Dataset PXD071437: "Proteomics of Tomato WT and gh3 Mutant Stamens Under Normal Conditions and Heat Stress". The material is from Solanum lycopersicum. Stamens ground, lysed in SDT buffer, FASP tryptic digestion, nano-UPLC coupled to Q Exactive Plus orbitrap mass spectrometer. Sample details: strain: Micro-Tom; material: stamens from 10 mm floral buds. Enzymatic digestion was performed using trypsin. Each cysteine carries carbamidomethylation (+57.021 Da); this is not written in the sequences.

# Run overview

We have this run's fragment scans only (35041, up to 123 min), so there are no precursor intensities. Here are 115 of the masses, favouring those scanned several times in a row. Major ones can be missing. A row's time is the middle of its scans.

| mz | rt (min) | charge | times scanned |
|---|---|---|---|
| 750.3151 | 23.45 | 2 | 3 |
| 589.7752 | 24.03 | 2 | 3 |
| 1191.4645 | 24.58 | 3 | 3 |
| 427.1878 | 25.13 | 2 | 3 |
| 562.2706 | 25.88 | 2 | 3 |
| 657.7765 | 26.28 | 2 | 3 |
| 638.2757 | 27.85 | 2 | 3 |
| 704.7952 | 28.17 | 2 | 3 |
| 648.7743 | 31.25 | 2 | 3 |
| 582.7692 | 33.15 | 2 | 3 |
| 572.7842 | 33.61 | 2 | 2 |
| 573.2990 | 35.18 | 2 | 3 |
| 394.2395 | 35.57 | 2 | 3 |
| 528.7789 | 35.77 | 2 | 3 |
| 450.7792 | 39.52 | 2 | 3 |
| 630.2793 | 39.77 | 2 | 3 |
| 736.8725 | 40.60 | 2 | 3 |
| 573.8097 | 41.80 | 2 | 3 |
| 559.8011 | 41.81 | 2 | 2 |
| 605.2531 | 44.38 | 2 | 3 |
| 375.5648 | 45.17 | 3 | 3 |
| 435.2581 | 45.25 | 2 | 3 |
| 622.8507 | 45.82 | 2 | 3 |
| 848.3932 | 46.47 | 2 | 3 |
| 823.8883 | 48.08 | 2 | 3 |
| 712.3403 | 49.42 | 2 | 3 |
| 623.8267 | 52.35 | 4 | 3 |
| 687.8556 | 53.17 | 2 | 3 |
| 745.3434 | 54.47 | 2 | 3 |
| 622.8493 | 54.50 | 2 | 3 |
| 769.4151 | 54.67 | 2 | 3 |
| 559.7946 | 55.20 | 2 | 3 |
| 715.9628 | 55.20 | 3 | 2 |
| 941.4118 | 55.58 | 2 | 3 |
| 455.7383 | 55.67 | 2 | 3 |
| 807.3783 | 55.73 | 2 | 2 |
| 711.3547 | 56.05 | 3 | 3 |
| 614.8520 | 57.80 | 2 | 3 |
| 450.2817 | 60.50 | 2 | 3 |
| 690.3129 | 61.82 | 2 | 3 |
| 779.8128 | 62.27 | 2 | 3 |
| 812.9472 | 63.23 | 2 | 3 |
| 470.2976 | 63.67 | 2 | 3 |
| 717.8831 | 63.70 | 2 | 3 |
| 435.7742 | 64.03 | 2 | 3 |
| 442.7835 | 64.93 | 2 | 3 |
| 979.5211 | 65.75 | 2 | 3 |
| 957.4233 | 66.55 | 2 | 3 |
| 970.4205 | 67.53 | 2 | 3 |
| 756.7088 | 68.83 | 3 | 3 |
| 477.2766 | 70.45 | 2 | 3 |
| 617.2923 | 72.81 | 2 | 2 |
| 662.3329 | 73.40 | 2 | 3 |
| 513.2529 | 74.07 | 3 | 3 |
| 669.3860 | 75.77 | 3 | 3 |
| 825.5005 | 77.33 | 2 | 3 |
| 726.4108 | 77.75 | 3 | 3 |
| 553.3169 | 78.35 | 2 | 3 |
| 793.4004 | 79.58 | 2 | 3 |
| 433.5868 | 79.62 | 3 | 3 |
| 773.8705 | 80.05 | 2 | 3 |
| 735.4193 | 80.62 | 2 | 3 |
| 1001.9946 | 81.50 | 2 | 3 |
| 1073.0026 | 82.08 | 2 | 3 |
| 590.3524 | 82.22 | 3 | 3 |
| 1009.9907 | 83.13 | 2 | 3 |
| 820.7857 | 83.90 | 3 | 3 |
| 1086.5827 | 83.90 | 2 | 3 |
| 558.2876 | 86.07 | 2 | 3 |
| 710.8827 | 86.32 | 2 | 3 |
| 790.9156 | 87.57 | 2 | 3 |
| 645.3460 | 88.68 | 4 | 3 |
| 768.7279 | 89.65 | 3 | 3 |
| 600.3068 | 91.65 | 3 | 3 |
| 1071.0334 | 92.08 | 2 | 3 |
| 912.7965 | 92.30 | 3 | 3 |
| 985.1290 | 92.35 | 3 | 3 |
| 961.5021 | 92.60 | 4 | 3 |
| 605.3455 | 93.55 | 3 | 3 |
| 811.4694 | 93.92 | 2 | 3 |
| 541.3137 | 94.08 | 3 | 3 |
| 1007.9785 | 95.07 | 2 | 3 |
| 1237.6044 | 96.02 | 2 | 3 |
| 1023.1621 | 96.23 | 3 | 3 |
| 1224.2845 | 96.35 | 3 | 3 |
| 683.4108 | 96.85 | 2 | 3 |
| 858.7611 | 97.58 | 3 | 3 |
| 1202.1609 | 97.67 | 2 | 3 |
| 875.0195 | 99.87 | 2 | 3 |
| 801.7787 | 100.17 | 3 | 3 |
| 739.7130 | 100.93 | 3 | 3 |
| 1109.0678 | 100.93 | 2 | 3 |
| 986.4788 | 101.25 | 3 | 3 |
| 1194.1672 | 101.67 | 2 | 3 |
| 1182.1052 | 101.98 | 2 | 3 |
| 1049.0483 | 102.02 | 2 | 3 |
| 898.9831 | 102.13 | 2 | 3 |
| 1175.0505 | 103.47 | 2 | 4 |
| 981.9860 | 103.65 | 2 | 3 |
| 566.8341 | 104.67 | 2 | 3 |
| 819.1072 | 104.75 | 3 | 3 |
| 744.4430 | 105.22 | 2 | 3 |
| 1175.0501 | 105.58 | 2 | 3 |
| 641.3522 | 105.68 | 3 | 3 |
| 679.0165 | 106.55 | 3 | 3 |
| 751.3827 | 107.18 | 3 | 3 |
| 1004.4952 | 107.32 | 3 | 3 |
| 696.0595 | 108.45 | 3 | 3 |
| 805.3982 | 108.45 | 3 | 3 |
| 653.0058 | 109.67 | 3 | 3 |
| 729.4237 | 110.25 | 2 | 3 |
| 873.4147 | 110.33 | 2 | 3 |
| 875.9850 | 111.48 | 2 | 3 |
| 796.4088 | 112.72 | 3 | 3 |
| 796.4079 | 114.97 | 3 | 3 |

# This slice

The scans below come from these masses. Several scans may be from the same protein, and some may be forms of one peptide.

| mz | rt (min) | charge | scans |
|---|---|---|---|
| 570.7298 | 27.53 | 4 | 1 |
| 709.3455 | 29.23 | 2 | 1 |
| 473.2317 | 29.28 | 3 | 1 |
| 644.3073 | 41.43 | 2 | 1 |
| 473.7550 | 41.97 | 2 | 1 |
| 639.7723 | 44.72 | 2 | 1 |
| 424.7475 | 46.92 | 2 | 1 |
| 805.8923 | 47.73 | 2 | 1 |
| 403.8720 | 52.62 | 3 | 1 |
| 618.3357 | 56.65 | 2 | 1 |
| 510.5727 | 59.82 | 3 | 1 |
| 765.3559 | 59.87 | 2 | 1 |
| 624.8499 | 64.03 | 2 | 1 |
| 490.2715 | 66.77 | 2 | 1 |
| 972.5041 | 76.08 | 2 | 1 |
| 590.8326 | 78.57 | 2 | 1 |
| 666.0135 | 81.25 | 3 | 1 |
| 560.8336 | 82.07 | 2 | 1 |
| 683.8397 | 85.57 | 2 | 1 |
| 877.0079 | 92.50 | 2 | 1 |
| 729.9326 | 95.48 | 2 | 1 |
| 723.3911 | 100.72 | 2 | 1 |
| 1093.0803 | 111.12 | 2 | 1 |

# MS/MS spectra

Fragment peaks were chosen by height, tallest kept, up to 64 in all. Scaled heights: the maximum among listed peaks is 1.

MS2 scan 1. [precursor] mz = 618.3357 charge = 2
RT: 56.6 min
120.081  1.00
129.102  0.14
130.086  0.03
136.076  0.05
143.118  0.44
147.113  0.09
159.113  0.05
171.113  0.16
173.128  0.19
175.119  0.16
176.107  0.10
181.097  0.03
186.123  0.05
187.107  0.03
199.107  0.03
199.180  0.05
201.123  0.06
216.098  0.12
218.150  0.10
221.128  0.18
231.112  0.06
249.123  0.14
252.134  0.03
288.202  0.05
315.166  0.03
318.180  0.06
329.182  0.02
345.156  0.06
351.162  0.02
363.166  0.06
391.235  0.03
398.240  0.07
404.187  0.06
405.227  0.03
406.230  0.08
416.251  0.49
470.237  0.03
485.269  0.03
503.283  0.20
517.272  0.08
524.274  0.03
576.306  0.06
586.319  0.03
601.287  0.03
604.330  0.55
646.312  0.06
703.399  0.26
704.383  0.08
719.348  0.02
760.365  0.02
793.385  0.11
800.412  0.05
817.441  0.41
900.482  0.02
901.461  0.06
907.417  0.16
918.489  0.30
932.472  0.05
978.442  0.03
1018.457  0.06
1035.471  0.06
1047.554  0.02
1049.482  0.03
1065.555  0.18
Peak labels:
| m/z | ion |
|---|---|
| 120.081 | Imm-F |
| 129.102 | y(1)-H2O |
| 130.086 | y(1)-NH3 |
| 143.118 | a(2) |
| 147.113 | y(1) |
| 171.113 | b(2) |
| 181.097 | int(PT-H2O) |
| 199.107 | int(PT) |
| 201.123 | y(2)-NH3 |
| 216.098 | int(TN) |
| 218.150 | y(2) |
| 221.128 | int(FT-CO) |
| 231.112 | int(FT-H2O) |
| 249.123 | int(FT) |
| 315.166 | int(TNV) |
| 318.180 | b(3) |
| 345.156 | int(FTN-H2O) |
| 363.166 | int(FTN) |
| 398.240 | y(4)-H2O |
| 416.251 | y(4) |
| 485.269 | y(5)-H2O |
| 503.283 | y(5) |
| 524.274 | y(10)-H2O 2+ |
| 586.319 | y(6)-H2O |
| 604.330 | y(6) |
| 703.399 | y(7) |
| 800.412 | y(8)-NH3 |
| 817.441 | y(8) |
| 900.482 | y(9)-H2O |
| 901.461 | y(9)-NH3 |
| 918.489 | y(9) |
| 1047.554 | y(10)-H2O |
| 1065.555 | y(10) |
First choice: GIFTNVTSPTAK - 99%
Probable second peptide in the scan: SVAAGMNAMDLR [z=2] - y(1) 175.119, b(2) 187.107, y(2) 288.202, b(4) 329.182, y(6) 719.348, y(8) 907.417, y(10) 1049.482

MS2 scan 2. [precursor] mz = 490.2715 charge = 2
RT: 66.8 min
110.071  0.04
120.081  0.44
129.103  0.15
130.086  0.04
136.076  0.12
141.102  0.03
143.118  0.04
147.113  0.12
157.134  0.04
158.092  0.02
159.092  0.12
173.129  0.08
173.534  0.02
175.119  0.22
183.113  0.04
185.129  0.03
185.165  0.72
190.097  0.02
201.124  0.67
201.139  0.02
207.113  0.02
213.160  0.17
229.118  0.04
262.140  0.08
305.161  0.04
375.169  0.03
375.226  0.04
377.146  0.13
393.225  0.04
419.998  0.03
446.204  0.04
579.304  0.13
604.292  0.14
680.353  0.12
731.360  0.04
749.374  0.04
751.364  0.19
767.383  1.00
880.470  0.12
Peak labels:
| m/z | ion |
|---|---|
| 120.081 | Imm-F |
| 158.092 | y(1)-NH3 |
| 159.092 | Imm-W |
| 173.129 | int(IS-CO) |
| 175.119 | y(1) |
| 183.113 | int(IS-H2O) |
| 185.165 | a(2) |
| 201.124 | int(IS) |
| 213.160 | b(2) |
| 305.161 | y(2)-NH3 |
| 375.169 | int(STW) |
| 393.225 | y(3) |
| 446.204 | int(STWA) |
| 579.304 | y(4) |
| 680.353 | y(5) |
| 749.374 | y(6)-H2O |
| 767.383 | y(6) |
| 880.470 | y(7) |
First choice: VISTWAFR - 99%

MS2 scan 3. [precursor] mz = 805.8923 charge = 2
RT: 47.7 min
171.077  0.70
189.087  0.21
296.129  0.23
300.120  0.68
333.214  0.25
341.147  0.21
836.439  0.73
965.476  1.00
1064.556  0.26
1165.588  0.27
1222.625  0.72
Peak labels:
| m/z | ion |
|---|---|
| 171.077 | b(2)-H2O |
| 189.087 | b(2) |
| 300.120 | b(3)-H2O |
| 333.214 | y(3) |
| 836.439 | y(8) |
| 965.476 | y(9) |
| 1064.556 | y(10) |
| 1165.588 | y(11) |
| 1222.625 | y(12) |
First choice: STEAGTVESSVTESVK - 90%

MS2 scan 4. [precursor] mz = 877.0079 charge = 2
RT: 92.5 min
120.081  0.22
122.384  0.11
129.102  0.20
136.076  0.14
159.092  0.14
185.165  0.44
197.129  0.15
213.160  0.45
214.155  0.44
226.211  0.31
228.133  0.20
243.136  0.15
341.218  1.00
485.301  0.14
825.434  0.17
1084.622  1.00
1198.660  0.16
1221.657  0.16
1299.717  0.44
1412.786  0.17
Peak labels:
| m/z | ion |
|---|---|
| 129.102 | y(1)-H2O |
| 185.165 | a(2) |
| 213.160 | b(2) |
| 228.133 | int(VQ) |
| 243.136 | int(IE) |
| 341.218 | b(3) |
| 1084.622 | y(10) |
| 1198.660 | y(11) |
| 1299.717 | y(12) |
| 1412.786 | y(13) |
First choice: LVQITNPSIEVADLIK - 90%

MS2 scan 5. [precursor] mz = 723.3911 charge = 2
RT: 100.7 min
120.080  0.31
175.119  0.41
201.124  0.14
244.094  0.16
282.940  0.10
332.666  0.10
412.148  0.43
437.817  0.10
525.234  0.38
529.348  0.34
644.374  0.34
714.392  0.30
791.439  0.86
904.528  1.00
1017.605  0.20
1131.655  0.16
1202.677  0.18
Peak labels:
| m/z | ion |
|---|---|
| 120.080 | Imm-F |
| 175.119 | y(1) |
| 244.094 | b(2) |
| 412.148 | b(4)-NH3 |
| 525.234 | b(5)-NH3 |
| 529.348 | y(4) |
| 644.374 | y(5) |
| 714.392 | parent-H2O 2+ |
| 791.439 | y(6) |
| 904.528 | y(7) |
| 1017.605 | y(8) |
| 1131.655 | y(9) |
First choice: QDANLLFDILQR - 99%

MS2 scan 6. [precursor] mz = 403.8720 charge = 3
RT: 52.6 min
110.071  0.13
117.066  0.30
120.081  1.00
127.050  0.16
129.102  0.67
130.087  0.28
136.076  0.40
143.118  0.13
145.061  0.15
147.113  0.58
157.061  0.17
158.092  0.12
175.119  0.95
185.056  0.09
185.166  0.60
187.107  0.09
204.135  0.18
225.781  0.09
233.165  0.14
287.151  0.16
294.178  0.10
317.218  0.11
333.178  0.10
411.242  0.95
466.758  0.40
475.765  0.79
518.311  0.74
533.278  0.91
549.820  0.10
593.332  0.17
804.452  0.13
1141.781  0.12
Peak labels:
| m/z | ion |
|---|---|
| 117.066 | a(2) |
| 120.081 | Imm-F |
| 127.050 | b(2)-H2O |
| 145.061 | b(2) |
| 158.092 | y(1)-NH3 |
| 175.119 | y(1) |
| 411.242 | y(6) 2+ |
| 466.758 | y(7)-H2O 2+ |
| 475.765 | y(7) 2+ |
| 518.311 | y(4) |
| 533.278 | y(8) 2+ |
| 804.452 | y(6)-NH3 |
First choice: GSDEFRPFVR - 99%

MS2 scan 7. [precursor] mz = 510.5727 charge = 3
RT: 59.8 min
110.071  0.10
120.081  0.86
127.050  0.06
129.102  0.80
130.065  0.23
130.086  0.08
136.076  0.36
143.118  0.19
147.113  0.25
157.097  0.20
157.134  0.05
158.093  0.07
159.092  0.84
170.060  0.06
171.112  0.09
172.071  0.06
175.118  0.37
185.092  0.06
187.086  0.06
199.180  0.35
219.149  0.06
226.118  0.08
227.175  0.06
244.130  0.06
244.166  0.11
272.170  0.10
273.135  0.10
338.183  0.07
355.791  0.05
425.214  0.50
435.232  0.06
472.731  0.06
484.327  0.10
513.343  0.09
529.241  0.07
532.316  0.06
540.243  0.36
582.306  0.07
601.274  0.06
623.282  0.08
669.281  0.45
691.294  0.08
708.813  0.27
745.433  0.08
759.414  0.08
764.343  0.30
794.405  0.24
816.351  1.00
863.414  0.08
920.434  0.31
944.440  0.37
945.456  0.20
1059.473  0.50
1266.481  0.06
Peak labels:
| m/z | ion |
|---|---|
| 120.081 | Imm-F |
| 136.076 | Imm-Y |
| 143.118 | a(2) |
| 158.093 | y(1)-NH3 |
| 159.092 | Imm-W |
| 171.112 | b(2) |
| 172.071 | int(GN) |
| 175.118 | y(1) |
| 244.130 | int(DK) |
| 338.183 | y(2) |
| 425.214 | y(3) |
| 472.731 | y(7) 2+ |
| 540.243 | y(4) |
| 623.282 | y(9) 2+ |
| 669.281 | y(5) |
| 708.813 | y(11) 2+ |
| 816.351 | y(6) |
| 944.440 | y(7) |
| 1059.473 | y(8) |
First choice: LGNWDKFEDSYR - 99%

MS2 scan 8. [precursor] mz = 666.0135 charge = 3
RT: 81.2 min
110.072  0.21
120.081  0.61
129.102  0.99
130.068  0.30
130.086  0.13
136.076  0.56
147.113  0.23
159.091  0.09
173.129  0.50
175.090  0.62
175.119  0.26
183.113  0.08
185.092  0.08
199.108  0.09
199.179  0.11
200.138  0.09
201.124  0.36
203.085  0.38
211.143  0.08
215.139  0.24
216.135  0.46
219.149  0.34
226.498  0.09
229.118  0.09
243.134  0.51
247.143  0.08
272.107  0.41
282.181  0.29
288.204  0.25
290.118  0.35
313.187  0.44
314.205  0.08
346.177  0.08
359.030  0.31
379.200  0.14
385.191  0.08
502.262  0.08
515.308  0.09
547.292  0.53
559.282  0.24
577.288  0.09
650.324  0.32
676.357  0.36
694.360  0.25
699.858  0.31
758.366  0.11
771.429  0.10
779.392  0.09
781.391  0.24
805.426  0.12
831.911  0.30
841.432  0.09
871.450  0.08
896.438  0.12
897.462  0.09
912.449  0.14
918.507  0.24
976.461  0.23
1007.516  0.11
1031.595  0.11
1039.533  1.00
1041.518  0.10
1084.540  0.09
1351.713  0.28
Peak labels:
| m/z | ion |
|---|---|
| 120.081 | Imm-F |
| 129.102 | y(1)-H2O |
| 130.086 | y(1)-NH3 |
| 147.113 | y(1) |
| 175.090 | a(2) |
| 203.085 | b(2) |
| 272.107 | b(3)-H2O |
| 290.118 | b(3) |
| 313.187 | int(PSK) |
| 314.205 | int(SIL) |
| 346.177 | int(PTF) |
| 379.200 | y(3) |
| 385.191 | b(4)-H2O |
| 547.292 | y(5) |
| 676.357 | y(12) 2+ |
| 694.360 | y(6) |
| 841.432 | y(7) |
| 1039.533 | y(9) |
| 1351.713 | y(12) |
First choice: MASILEPSKPTFFPAMTK - 99%
Probable second peptide in the scan: VTVIFVLGGPGSGK [z=2] - b(2) 201.124, y(6) 502.262, y(7) 559.282, y(10) 918.507, y(11) 1031.595

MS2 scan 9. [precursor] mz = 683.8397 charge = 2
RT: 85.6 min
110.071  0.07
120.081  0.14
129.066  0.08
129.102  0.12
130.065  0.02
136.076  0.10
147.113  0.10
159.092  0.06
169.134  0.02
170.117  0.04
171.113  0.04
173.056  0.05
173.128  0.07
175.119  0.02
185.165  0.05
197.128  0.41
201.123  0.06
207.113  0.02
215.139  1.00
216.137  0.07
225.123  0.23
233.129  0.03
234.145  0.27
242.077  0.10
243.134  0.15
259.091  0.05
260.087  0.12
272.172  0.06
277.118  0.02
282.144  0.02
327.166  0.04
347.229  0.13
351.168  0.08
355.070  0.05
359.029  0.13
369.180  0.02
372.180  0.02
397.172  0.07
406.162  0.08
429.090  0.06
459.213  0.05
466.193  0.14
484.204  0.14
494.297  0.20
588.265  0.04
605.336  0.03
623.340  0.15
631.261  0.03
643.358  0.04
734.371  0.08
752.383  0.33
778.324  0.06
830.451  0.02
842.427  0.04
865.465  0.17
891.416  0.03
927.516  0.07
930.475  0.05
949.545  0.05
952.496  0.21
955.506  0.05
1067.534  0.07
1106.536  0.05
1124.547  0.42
Peak labels:
| m/z | ion |
|---|---|
| 120.081 | Imm-F |
| 129.102 | y(1)-H2O |
| 147.113 | y(1) |
| 171.113 | int(IG) |
| 173.056 | int(GD) |
| 173.128 | int(SL-CO) |
| 201.123 | int(SL) |
| 215.139 | a(2) |
| 216.137 | y(2)-H2O |
| 225.123 | b(2)-H2O |
| 234.145 | y(2) |
| 242.077 | int(GDS-H2O) |
| 243.134 | b(2) |
| 259.091 | int(EE) |
| 260.087 | int(GDS) |
| 277.118 | int(EF) |
| 282.144 | b(3)-H2O |
| 347.229 | y(3) |
| 372.180 | int(LEE) |
| 397.172 | b(4)-H2O |
| 406.162 | int(EEF) |
| 484.204 | b(5)-H2O |
| 494.297 | y(4) |
| 623.340 | y(5) |
| 734.371 | y(6)-H2O |
| 752.383 | y(6) |
| 865.465 | y(7) |
| 952.496 | y(8) |
| 1067.534 | y(9) |
| 1106.536 | y(10)-H2O |
| 1124.547 | y(10) |
First choice: EIGDSLEEFLSK - 99%

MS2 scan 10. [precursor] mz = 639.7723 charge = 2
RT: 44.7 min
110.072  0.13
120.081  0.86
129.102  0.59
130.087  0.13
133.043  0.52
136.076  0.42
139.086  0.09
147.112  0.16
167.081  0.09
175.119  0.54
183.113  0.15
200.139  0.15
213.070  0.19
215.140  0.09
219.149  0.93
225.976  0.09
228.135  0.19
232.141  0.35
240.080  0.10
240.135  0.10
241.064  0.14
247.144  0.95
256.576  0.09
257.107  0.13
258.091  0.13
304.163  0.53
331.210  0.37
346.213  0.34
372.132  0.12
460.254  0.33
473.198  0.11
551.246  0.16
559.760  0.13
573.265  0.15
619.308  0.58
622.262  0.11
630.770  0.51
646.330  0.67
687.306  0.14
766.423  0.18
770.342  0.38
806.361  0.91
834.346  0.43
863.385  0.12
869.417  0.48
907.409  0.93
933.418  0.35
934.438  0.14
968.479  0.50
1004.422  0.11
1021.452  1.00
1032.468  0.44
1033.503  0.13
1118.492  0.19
Peak labels:
| m/z | ion |
|---|---|
| 133.043 | a(1) |
| 175.119 | y(1) |
| 232.141 | y(2) |
| 240.080 | b(2)-H2O |
| 258.091 | b(2) |
| 331.210 | y(3) |
| 372.132 | b(3) |
| 460.254 | y(4) |
| 551.246 | y(9)-NH3 2+ |
| 559.760 | y(9) 2+ |
| 630.770 | parent-H2O 2+ |
| 646.330 | y(5) |
| 806.361 | y(6) |
| 907.409 | y(7) |
| 1004.422 | y(8)-NH3 |
| 1021.452 | y(8) |
First choice: CPNTCWEVGR - 99%

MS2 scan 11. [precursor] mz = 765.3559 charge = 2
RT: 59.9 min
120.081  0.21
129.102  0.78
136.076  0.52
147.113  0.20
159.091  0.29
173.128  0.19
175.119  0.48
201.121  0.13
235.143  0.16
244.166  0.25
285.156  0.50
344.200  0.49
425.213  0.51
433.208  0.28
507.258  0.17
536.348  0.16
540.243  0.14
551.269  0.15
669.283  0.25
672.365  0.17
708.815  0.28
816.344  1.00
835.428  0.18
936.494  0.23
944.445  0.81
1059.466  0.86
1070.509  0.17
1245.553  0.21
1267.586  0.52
The same neutral mass as scan 7, at another charge and at about the same time. Shared peaks include that scan's y(1), y(3), y(4), y(5), y(6), y(7), y(8) and y(11) 2+.
Peak labels:
| m/z | ion |
|---|---|
| 120.081 | Imm-F |
| 136.076 | Imm-Y |
| 159.091 | Imm-W |
| 175.119 | y(1) |
| 285.156 | b(3) |
| 425.213 | y(3) |
| 540.243 | y(4) |
| 669.283 | y(5) |
| 708.815 | y(11) 2+ |
| 816.344 | y(6) |
| 944.445 | y(7) |
| 1059.466 | y(8) |
| 1245.553 | y(9) |
First choice: LGNWDKFEDSYR - 99%

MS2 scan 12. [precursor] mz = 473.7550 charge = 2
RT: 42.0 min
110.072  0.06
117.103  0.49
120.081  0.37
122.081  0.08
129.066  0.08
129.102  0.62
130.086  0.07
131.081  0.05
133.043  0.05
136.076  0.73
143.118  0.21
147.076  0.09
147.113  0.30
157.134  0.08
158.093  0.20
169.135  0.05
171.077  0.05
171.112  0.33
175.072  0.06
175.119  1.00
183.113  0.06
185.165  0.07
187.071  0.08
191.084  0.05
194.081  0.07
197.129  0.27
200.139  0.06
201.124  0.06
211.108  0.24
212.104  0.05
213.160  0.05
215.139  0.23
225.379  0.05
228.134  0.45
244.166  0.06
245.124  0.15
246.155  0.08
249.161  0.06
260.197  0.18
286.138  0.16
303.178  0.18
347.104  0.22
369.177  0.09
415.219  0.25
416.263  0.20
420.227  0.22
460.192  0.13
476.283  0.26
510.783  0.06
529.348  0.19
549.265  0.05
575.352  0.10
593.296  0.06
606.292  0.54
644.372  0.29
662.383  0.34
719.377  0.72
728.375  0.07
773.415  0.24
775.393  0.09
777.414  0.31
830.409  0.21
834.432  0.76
Peak labels:
| m/z | ion |
|---|---|
| 129.102 | y(1)-H2O |
| 130.086 | y(1)-NH3 |
| 133.043 | Imm-C(cam) |
| 147.113 | y(1) |
| 200.139 | a(2) |
| 211.108 | b(2)-NH3 |
| 228.134 | b(2) |
| 260.197 | y(2) |
| 347.104 | int(GEC) |
| 415.219 | y(7)-H2O 2+ |
| 420.227 | y(3) |
| 549.265 | y(4) |
| 606.292 | y(5) |
| 719.377 | y(6) |
| 830.409 | y(7)-NH3 |
First choice: VQLGECIK - 99%

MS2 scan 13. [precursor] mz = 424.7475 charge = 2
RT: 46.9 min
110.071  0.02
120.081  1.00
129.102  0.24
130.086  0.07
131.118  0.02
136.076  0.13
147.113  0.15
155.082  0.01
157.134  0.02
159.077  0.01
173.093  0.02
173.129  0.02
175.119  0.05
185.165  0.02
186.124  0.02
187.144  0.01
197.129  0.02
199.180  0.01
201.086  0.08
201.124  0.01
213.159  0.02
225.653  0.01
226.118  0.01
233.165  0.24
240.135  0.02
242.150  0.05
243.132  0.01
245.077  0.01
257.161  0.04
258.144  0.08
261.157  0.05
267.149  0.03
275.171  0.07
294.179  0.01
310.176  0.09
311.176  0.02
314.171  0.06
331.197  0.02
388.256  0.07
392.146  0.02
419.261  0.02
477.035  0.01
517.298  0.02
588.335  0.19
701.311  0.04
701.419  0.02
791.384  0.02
Peak labels:
| m/z | ion |
|---|---|
| 120.081 | Imm-F |
| 129.102 | y(1)-H2O |
| 130.086 | y(1)-NH3 |
| 147.113 | y(1) |
| 173.093 | int(AE-CO) |
| 201.086 | int(AE) |
| 233.165 | a(2) |
| 242.150 | int(LQ) |
| 243.132 | int(EL) |
| 257.161 | y(2)-H2O |
| 258.144 | y(2)-NH3 |
| 261.157 | b(2) |
| 275.171 | y(2) |
| 314.171 | int(IAE) |
| 388.256 | y(3) |
| 517.298 | y(4) |
| 588.335 | y(5) |
| 701.419 | y(6) |
First choice: FIAELQK - 99%

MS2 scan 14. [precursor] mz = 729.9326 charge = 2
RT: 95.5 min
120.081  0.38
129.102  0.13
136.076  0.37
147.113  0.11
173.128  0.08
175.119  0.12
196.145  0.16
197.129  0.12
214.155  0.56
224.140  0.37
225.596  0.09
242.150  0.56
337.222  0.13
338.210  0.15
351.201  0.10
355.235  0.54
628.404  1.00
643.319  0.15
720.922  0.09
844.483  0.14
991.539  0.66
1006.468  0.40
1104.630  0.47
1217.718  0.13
Peak labels:
| m/z | ion |
|---|---|
| 120.081 | Imm-F |
| 129.102 | y(1)-H2O |
| 147.113 | y(1) |
| 214.155 | a(2) |
| 224.140 | b(2)-H2O |
| 242.150 | b(2) |
| 337.222 | b(3)-H2O |
| 338.210 | b(3)-NH3 |
| 355.235 | b(3) |
| 628.404 | y(6) |
| 720.922 | parent-H2O 2+ |
| 844.483 | y(8) |
| 991.539 | y(9) |
| 1104.630 | y(10) |
| 1217.718 | y(11) |
First choice: QLIIFTDPALSLK - 99%

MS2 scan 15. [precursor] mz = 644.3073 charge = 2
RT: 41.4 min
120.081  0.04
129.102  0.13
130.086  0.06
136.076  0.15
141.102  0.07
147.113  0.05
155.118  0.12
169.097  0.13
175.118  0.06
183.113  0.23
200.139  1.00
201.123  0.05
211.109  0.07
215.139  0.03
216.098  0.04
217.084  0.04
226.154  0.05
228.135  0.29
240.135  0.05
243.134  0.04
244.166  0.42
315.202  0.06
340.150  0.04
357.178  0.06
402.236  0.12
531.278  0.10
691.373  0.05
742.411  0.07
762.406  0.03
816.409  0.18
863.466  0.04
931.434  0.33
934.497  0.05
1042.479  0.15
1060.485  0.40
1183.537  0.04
Peak labels:
| m/z | ion |
|---|---|
| 129.102 | y(1)-H2O |
| 130.086 | y(1)-NH3 |
| 141.102 | int(AP-CO) |
| 147.113 | y(1) |
| 169.097 | int(AP) |
| 200.139 | a(2) |
| 211.109 | b(2)-NH3 |
| 215.139 | int(LE-CO) |
| 217.084 | int(ES) |
| 226.154 | y(2)-H2O |
| 228.135 | b(2) |
| 243.134 | int(LE) |
| 244.166 | y(2) |
| 315.202 | y(3) |
| 340.150 | b(3)-NH3 |
| 357.178 | b(3) |
| 402.236 | y(4) |
| 531.278 | y(5) |
| 816.409 | y(8) |
| 931.434 | y(9) |
| 1042.479 | y(10)-H2O |
| 1060.485 | y(10) |
First choice: NLEDGDIESAPK - 99%

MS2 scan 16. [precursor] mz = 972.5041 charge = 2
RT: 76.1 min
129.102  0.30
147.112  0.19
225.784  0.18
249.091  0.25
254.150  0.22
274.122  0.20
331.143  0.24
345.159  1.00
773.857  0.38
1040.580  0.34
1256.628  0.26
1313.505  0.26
Peak labels:
| m/z | ion |
|---|---|
| 129.102 | y(1)-H2O |
| 147.112 | y(1) |
| 274.122 | b(2) |
| 331.143 | int(CAV) |
| 345.159 | b(3) |
| 1040.580 | y(10) |
| 1256.628 | y(12) |
First choice: LCAVMLDTGGPELQVVNK - 90%

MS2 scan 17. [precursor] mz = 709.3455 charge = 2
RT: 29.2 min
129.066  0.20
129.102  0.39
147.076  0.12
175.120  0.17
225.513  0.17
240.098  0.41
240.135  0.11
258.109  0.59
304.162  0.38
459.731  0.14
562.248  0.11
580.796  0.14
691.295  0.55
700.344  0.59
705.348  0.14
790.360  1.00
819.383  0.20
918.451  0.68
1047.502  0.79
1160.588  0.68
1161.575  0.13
Peak labels:
| m/z | ion |
|---|---|
| 175.120 | y(1) |
| 240.098 | b(2)-H2O |
| 258.109 | b(2) |
| 304.162 | y(2) |
| 459.731 | y(7) 2+ |
| 562.248 | y(4) |
| 580.796 | y(9) 2+ |
| 691.295 | y(5) |
| 700.344 | parent-H2O 2+ |
| 790.360 | y(6) |
| 918.451 | y(7) |
| 1047.502 | y(8) |
| 1160.588 | y(9) |
First choice: EQIEKVEEEER - 99%

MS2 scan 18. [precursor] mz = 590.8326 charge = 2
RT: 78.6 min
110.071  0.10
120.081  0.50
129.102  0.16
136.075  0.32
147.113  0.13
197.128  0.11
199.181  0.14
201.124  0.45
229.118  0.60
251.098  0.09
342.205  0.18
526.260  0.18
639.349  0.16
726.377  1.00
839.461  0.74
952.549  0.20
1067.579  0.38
Peak labels:
| m/z | ion |
|---|---|
| 136.075 | Imm-Y |
| 201.124 | a(2) |
| 229.118 | b(2) |
| 342.205 | b(3) |
| 526.260 | y(4) |
| 639.349 | y(5) |
| 726.377 | y(6) |
| 839.461 | y(7) |
| 952.549 | y(8) |
| 1067.579 | y(9) |
First choice: IDILSLSYTR - 99%

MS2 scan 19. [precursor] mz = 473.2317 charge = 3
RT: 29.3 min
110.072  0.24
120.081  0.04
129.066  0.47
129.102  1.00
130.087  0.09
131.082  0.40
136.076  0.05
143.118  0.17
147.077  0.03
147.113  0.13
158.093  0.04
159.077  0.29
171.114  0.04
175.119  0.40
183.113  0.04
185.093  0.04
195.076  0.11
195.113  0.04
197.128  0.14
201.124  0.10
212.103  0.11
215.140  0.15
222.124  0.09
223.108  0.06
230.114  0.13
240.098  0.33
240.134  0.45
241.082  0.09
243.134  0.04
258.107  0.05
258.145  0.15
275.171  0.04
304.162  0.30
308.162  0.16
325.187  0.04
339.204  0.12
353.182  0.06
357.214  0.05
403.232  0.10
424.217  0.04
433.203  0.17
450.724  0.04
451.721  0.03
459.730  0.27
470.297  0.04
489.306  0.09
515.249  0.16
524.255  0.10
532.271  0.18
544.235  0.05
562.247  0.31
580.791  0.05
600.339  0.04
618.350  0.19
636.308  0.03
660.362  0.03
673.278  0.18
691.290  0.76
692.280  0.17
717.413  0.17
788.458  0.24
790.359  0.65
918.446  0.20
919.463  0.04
Same neutral mass as scan 17, at another charge and at about the same time. Recurring here: that scan's y(1), y(2), y(4), y(5), y(6), y(7), y(7) 2+ and y(9) 2+.
Peak labels:
| m/z | ion |
|---|---|
| 158.093 | y(1)-NH3 |
| 175.119 | y(1) |
| 215.140 | int(IE-CO) |
| 230.114 | a(2) |
| 240.098 | b(2)-H2O |
| 240.134 | int(EK-H2O) |
| 241.082 | b(2)-NH3 |
| 243.134 | int(IE) |
| 258.107 | b(2) |
| 258.145 | int(EK) |
| 304.162 | y(2) |
| 339.204 | int(EKV-H2O) |
| 353.182 | b(3)-H2O |
| 357.214 | int(EKV) |
| 433.203 | y(3) |
| 450.724 | y(7)-H2O 2+ |
| 459.730 | y(7) 2+ |
| 470.297 | int(IEKV) |
| 515.249 | y(8)-H2O 2+ |
| 524.255 | y(8) 2+ |
| 544.235 | y(4)-H2O |
| 562.247 | y(4) |
| 580.791 | y(9) 2+ |
| 636.308 | y(10)-NH3 2+ |
| 673.278 | y(5)-H2O |
| 691.290 | y(5) |
| 790.359 | y(6) |
| 918.446 | y(7) |
First choice: EQIEKVEEEER - 99%

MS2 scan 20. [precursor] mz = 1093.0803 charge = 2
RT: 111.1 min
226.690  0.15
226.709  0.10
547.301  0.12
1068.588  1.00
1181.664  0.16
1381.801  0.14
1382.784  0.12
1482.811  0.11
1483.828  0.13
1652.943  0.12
Peak labels:
| m/z | ion |
|---|---|
| 547.301 | y(4) |
| 1068.588 | y(9) |
| 1181.664 | y(10) |
| 1381.801 | y(12) |
| 1482.811 | y(13) |
| 1652.943 | y(15) |
First choice: VCCLGLTSLLPLPVDQFPR - 90%

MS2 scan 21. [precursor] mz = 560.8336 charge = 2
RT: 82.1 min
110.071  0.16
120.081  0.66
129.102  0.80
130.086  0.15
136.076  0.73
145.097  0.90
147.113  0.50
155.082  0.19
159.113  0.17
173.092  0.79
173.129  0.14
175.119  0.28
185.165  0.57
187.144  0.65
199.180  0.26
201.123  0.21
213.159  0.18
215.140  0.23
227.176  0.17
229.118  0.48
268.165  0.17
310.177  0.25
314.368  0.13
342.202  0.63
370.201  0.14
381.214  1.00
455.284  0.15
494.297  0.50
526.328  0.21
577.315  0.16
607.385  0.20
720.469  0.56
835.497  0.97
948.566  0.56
Peak labels:
| m/z | ion |
|---|---|
| 129.102 | y(1)-H2O |
| 130.086 | y(1)-NH3 |
| 136.076 | Imm-Y |
| 145.097 | a(2) |
| 147.113 | y(1) |
| 155.082 | b(2)-H2O |
| 173.092 | b(2) |
| 187.144 | int(TL-CO) |
| 199.180 | int(LL-CO) |
| 201.123 | int(LD-CO) |
| 215.140 | int(TL) |
| 227.176 | int(LL) |
| 229.118 | int(LD) |
| 268.165 | b(3)-H2O |
| 310.177 | y(2) |
| 342.202 | int(LDL) |
| 381.214 | y(3) |
| 455.284 | int(LDLL) |
| 494.297 | y(4) |
| 607.385 | y(5) |
| 720.469 | y(6) |
| 835.497 | y(7) |
| 948.566 | y(8) |
First choice: ATLDLLIAYK - 99%

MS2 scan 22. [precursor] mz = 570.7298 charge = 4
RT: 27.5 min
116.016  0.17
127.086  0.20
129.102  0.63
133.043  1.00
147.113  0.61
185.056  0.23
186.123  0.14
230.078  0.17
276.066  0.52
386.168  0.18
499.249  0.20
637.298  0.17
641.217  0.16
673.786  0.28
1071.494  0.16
Peak labels:
| m/z | ion |
|---|---|
| 129.102 | y(1)-H2O |
| 133.043 | Imm-C(cam) |
| 147.113 | y(1) |
| 186.123 | a(2) |
| 386.168 | b(4) |
| 499.249 | b(5) |
| 673.786 | y(12) 2+ |
| 1071.494 | y(10) |
First choice: VNDGICDCCDGSDEHDGKVK - 90%

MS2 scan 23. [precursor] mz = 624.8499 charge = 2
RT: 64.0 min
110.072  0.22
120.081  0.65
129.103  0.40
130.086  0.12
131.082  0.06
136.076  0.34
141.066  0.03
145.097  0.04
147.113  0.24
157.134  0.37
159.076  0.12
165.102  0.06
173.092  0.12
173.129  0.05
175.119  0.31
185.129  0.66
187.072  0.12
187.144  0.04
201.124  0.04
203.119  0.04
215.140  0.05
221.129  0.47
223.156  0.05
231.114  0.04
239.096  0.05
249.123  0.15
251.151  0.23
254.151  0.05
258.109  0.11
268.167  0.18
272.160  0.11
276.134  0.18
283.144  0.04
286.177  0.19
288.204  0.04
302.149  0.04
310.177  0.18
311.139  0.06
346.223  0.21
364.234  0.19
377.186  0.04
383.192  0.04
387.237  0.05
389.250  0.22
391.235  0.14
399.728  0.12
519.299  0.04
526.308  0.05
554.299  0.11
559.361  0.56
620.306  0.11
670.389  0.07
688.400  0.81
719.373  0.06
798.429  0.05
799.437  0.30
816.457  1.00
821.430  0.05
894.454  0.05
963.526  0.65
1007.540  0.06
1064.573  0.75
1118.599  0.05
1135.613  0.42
Peak labels:
| m/z | ion |
|---|---|
| 120.081 | Imm-F |
| 145.097 | int(AT-CO) |
| 157.134 | a(2) |
| 159.076 | int(EG-CO) |
| 173.092 | int(AT) |
| 175.119 | y(1) |
| 185.129 | b(2) |
| 187.072 | int(EG) |
| 187.144 | int(IT-CO) |
| 215.140 | int(IT) |
| 221.129 | int(TF-CO) |
| 231.114 | int(TF-H2O) |
| 249.123 | int(TF) |
| 254.151 | int(GIT-H2O) |
| 258.109 | int(QE) |
| 268.167 | b(3)-H2O |
| 272.160 | int(GIT) |
| 276.134 | int(FQ) |
| 286.177 | b(3) |
| 288.204 | y(2) |
| 377.186 | int(TFQ) |
| 389.250 | y(3) |
| 399.728 | y(7)-H2O 2+ |
| 559.361 | y(5) |
| 670.389 | y(6)-H2O |
| 688.400 | y(6) |
| 799.437 | y(7)-NH3 |
| 816.457 | y(7) |
| 963.526 | y(8) |
| 1064.573 | y(9) |
| 1135.613 | y(10) |
First choice: IATFQEGITIR - 99%

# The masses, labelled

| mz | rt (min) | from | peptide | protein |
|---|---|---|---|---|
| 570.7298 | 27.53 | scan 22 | VNDGICDCCDGSDEHDGKVK | Glucosidase 2 subunit beta (A0A3Q7JEU4) |
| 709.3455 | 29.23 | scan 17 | EQIEKVEEEER | Glucosidase 2 subunit beta (A0A3Q7JEU4) |
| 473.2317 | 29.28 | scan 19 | EQIEKVEEEER | Glucosidase 2 subunit beta (A0A3Q7JEU4) |
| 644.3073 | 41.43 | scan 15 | NLEDGDIESAPK | Importin N-terminal domain-containing protein (A0A3Q7I900) |
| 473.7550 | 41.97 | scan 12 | VQLGECIK | Importin N-terminal domain-containing protein (A0A3Q7I900) |
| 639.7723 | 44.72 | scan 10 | CPNTCWEVGR | Glucosidase 2 subunit beta (A0A3Q7JEU4) |
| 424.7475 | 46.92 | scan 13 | FIAELQK | Adenylyl cyclase (A0A3Q7H945) |
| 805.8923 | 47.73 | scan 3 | STEAGTVESSVTESVK | Adenylyl cyclase (A0A3Q7H945) |
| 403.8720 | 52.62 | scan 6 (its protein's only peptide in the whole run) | GSDEFRPFVR | Protein RER1 (A0A3Q7H1W9) (rests on one peptide) |
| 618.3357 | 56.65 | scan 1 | GIFTNVTSPTAK | SBPase |
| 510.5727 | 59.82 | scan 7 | LGNWDKFEDSYR | Glucosidase 2 subunit beta (A0A3Q7JEU4) |
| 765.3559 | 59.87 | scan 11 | LGNWDKFEDSYR | Glucosidase 2 subunit beta (A0A3Q7JEU4) |
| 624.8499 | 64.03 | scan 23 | IATFQEGITIR | Glucosidase 2 subunit beta (A0A3Q7JEU4) |
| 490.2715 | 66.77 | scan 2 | VISTWAFR | Pyruvate kinase (A0A3Q7JI81) |
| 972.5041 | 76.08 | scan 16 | LCAVMLDTGGPELQVVNK | Pyruvate kinase (A0A3Q7JI81) |
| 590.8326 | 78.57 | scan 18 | IDILSLSYTR | Pyruvate kinase (A0A3Q7JI81) |
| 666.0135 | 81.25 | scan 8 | MASILEPSKPTFFPAMTK | Pyruvate kinase (A0A3Q7JI81) |
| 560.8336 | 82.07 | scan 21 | ATLDLLIAYK | Importin N-terminal domain-containing protein (A0A3Q7I900) |
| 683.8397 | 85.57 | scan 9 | EIGDSLEEFLSK | SBPase |
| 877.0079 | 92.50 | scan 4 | LVQITNPSIEVADLIK | Importin N-terminal domain-containing protein (A0A3Q7I900) |
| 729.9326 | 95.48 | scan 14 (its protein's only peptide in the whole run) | QLIIFTDPALSLK | BEACH domain-containing protein C2 (A0A3Q7EKN2) (rests on one peptide) |
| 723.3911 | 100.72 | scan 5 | QDANLLFDILQR | Adenylyl cyclase (A0A3Q7H945) |
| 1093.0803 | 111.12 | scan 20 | VCCLGLTSLLPLPVDQFPR | Importin N-terminal domain-containing protein (A0A3Q7I900) |

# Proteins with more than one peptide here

- Scans 1 and 9: 2 peptides of Sedoheptulose-1,7-bisphosphatase, chloroplastic (SBPase, C5IU71). These scans cover residues 75-86 and 308-319 of its 394 residues.
- Scans 2, 8, 16 and 18: 4 peptides of Pyruvate kinase (A0A3Q7JI81). These scans cover residues 14-31, 86-103, 211-218 and 221-230 of its 374 residues.
- Scans 3, 5 and 13: 3 peptides of Adenylyl cyclase (LOC101251903, A0A3Q7H945). These scans cover residues 80-95, 128-139 and 334-340 of its 398 residues.
- Scans 4, 12, 15, 20 and 21: 5 peptides of Importin N-terminal domain-containing protein (LOC101260377, A0A3Q7I900). These scans cover residues 106-113, 183-198, 737-748, 844-862 and 871-880 of its 896 residues.
- Scans 7, 10, 11, 17, 19, 22 and 23: 5 peptides of Glucosidase 2 subunit beta (LOC101257751, A0A3Q7JEU4). These scans cover residues 105-134, 144-154, 194-204 and 550-561 of its 638 residues.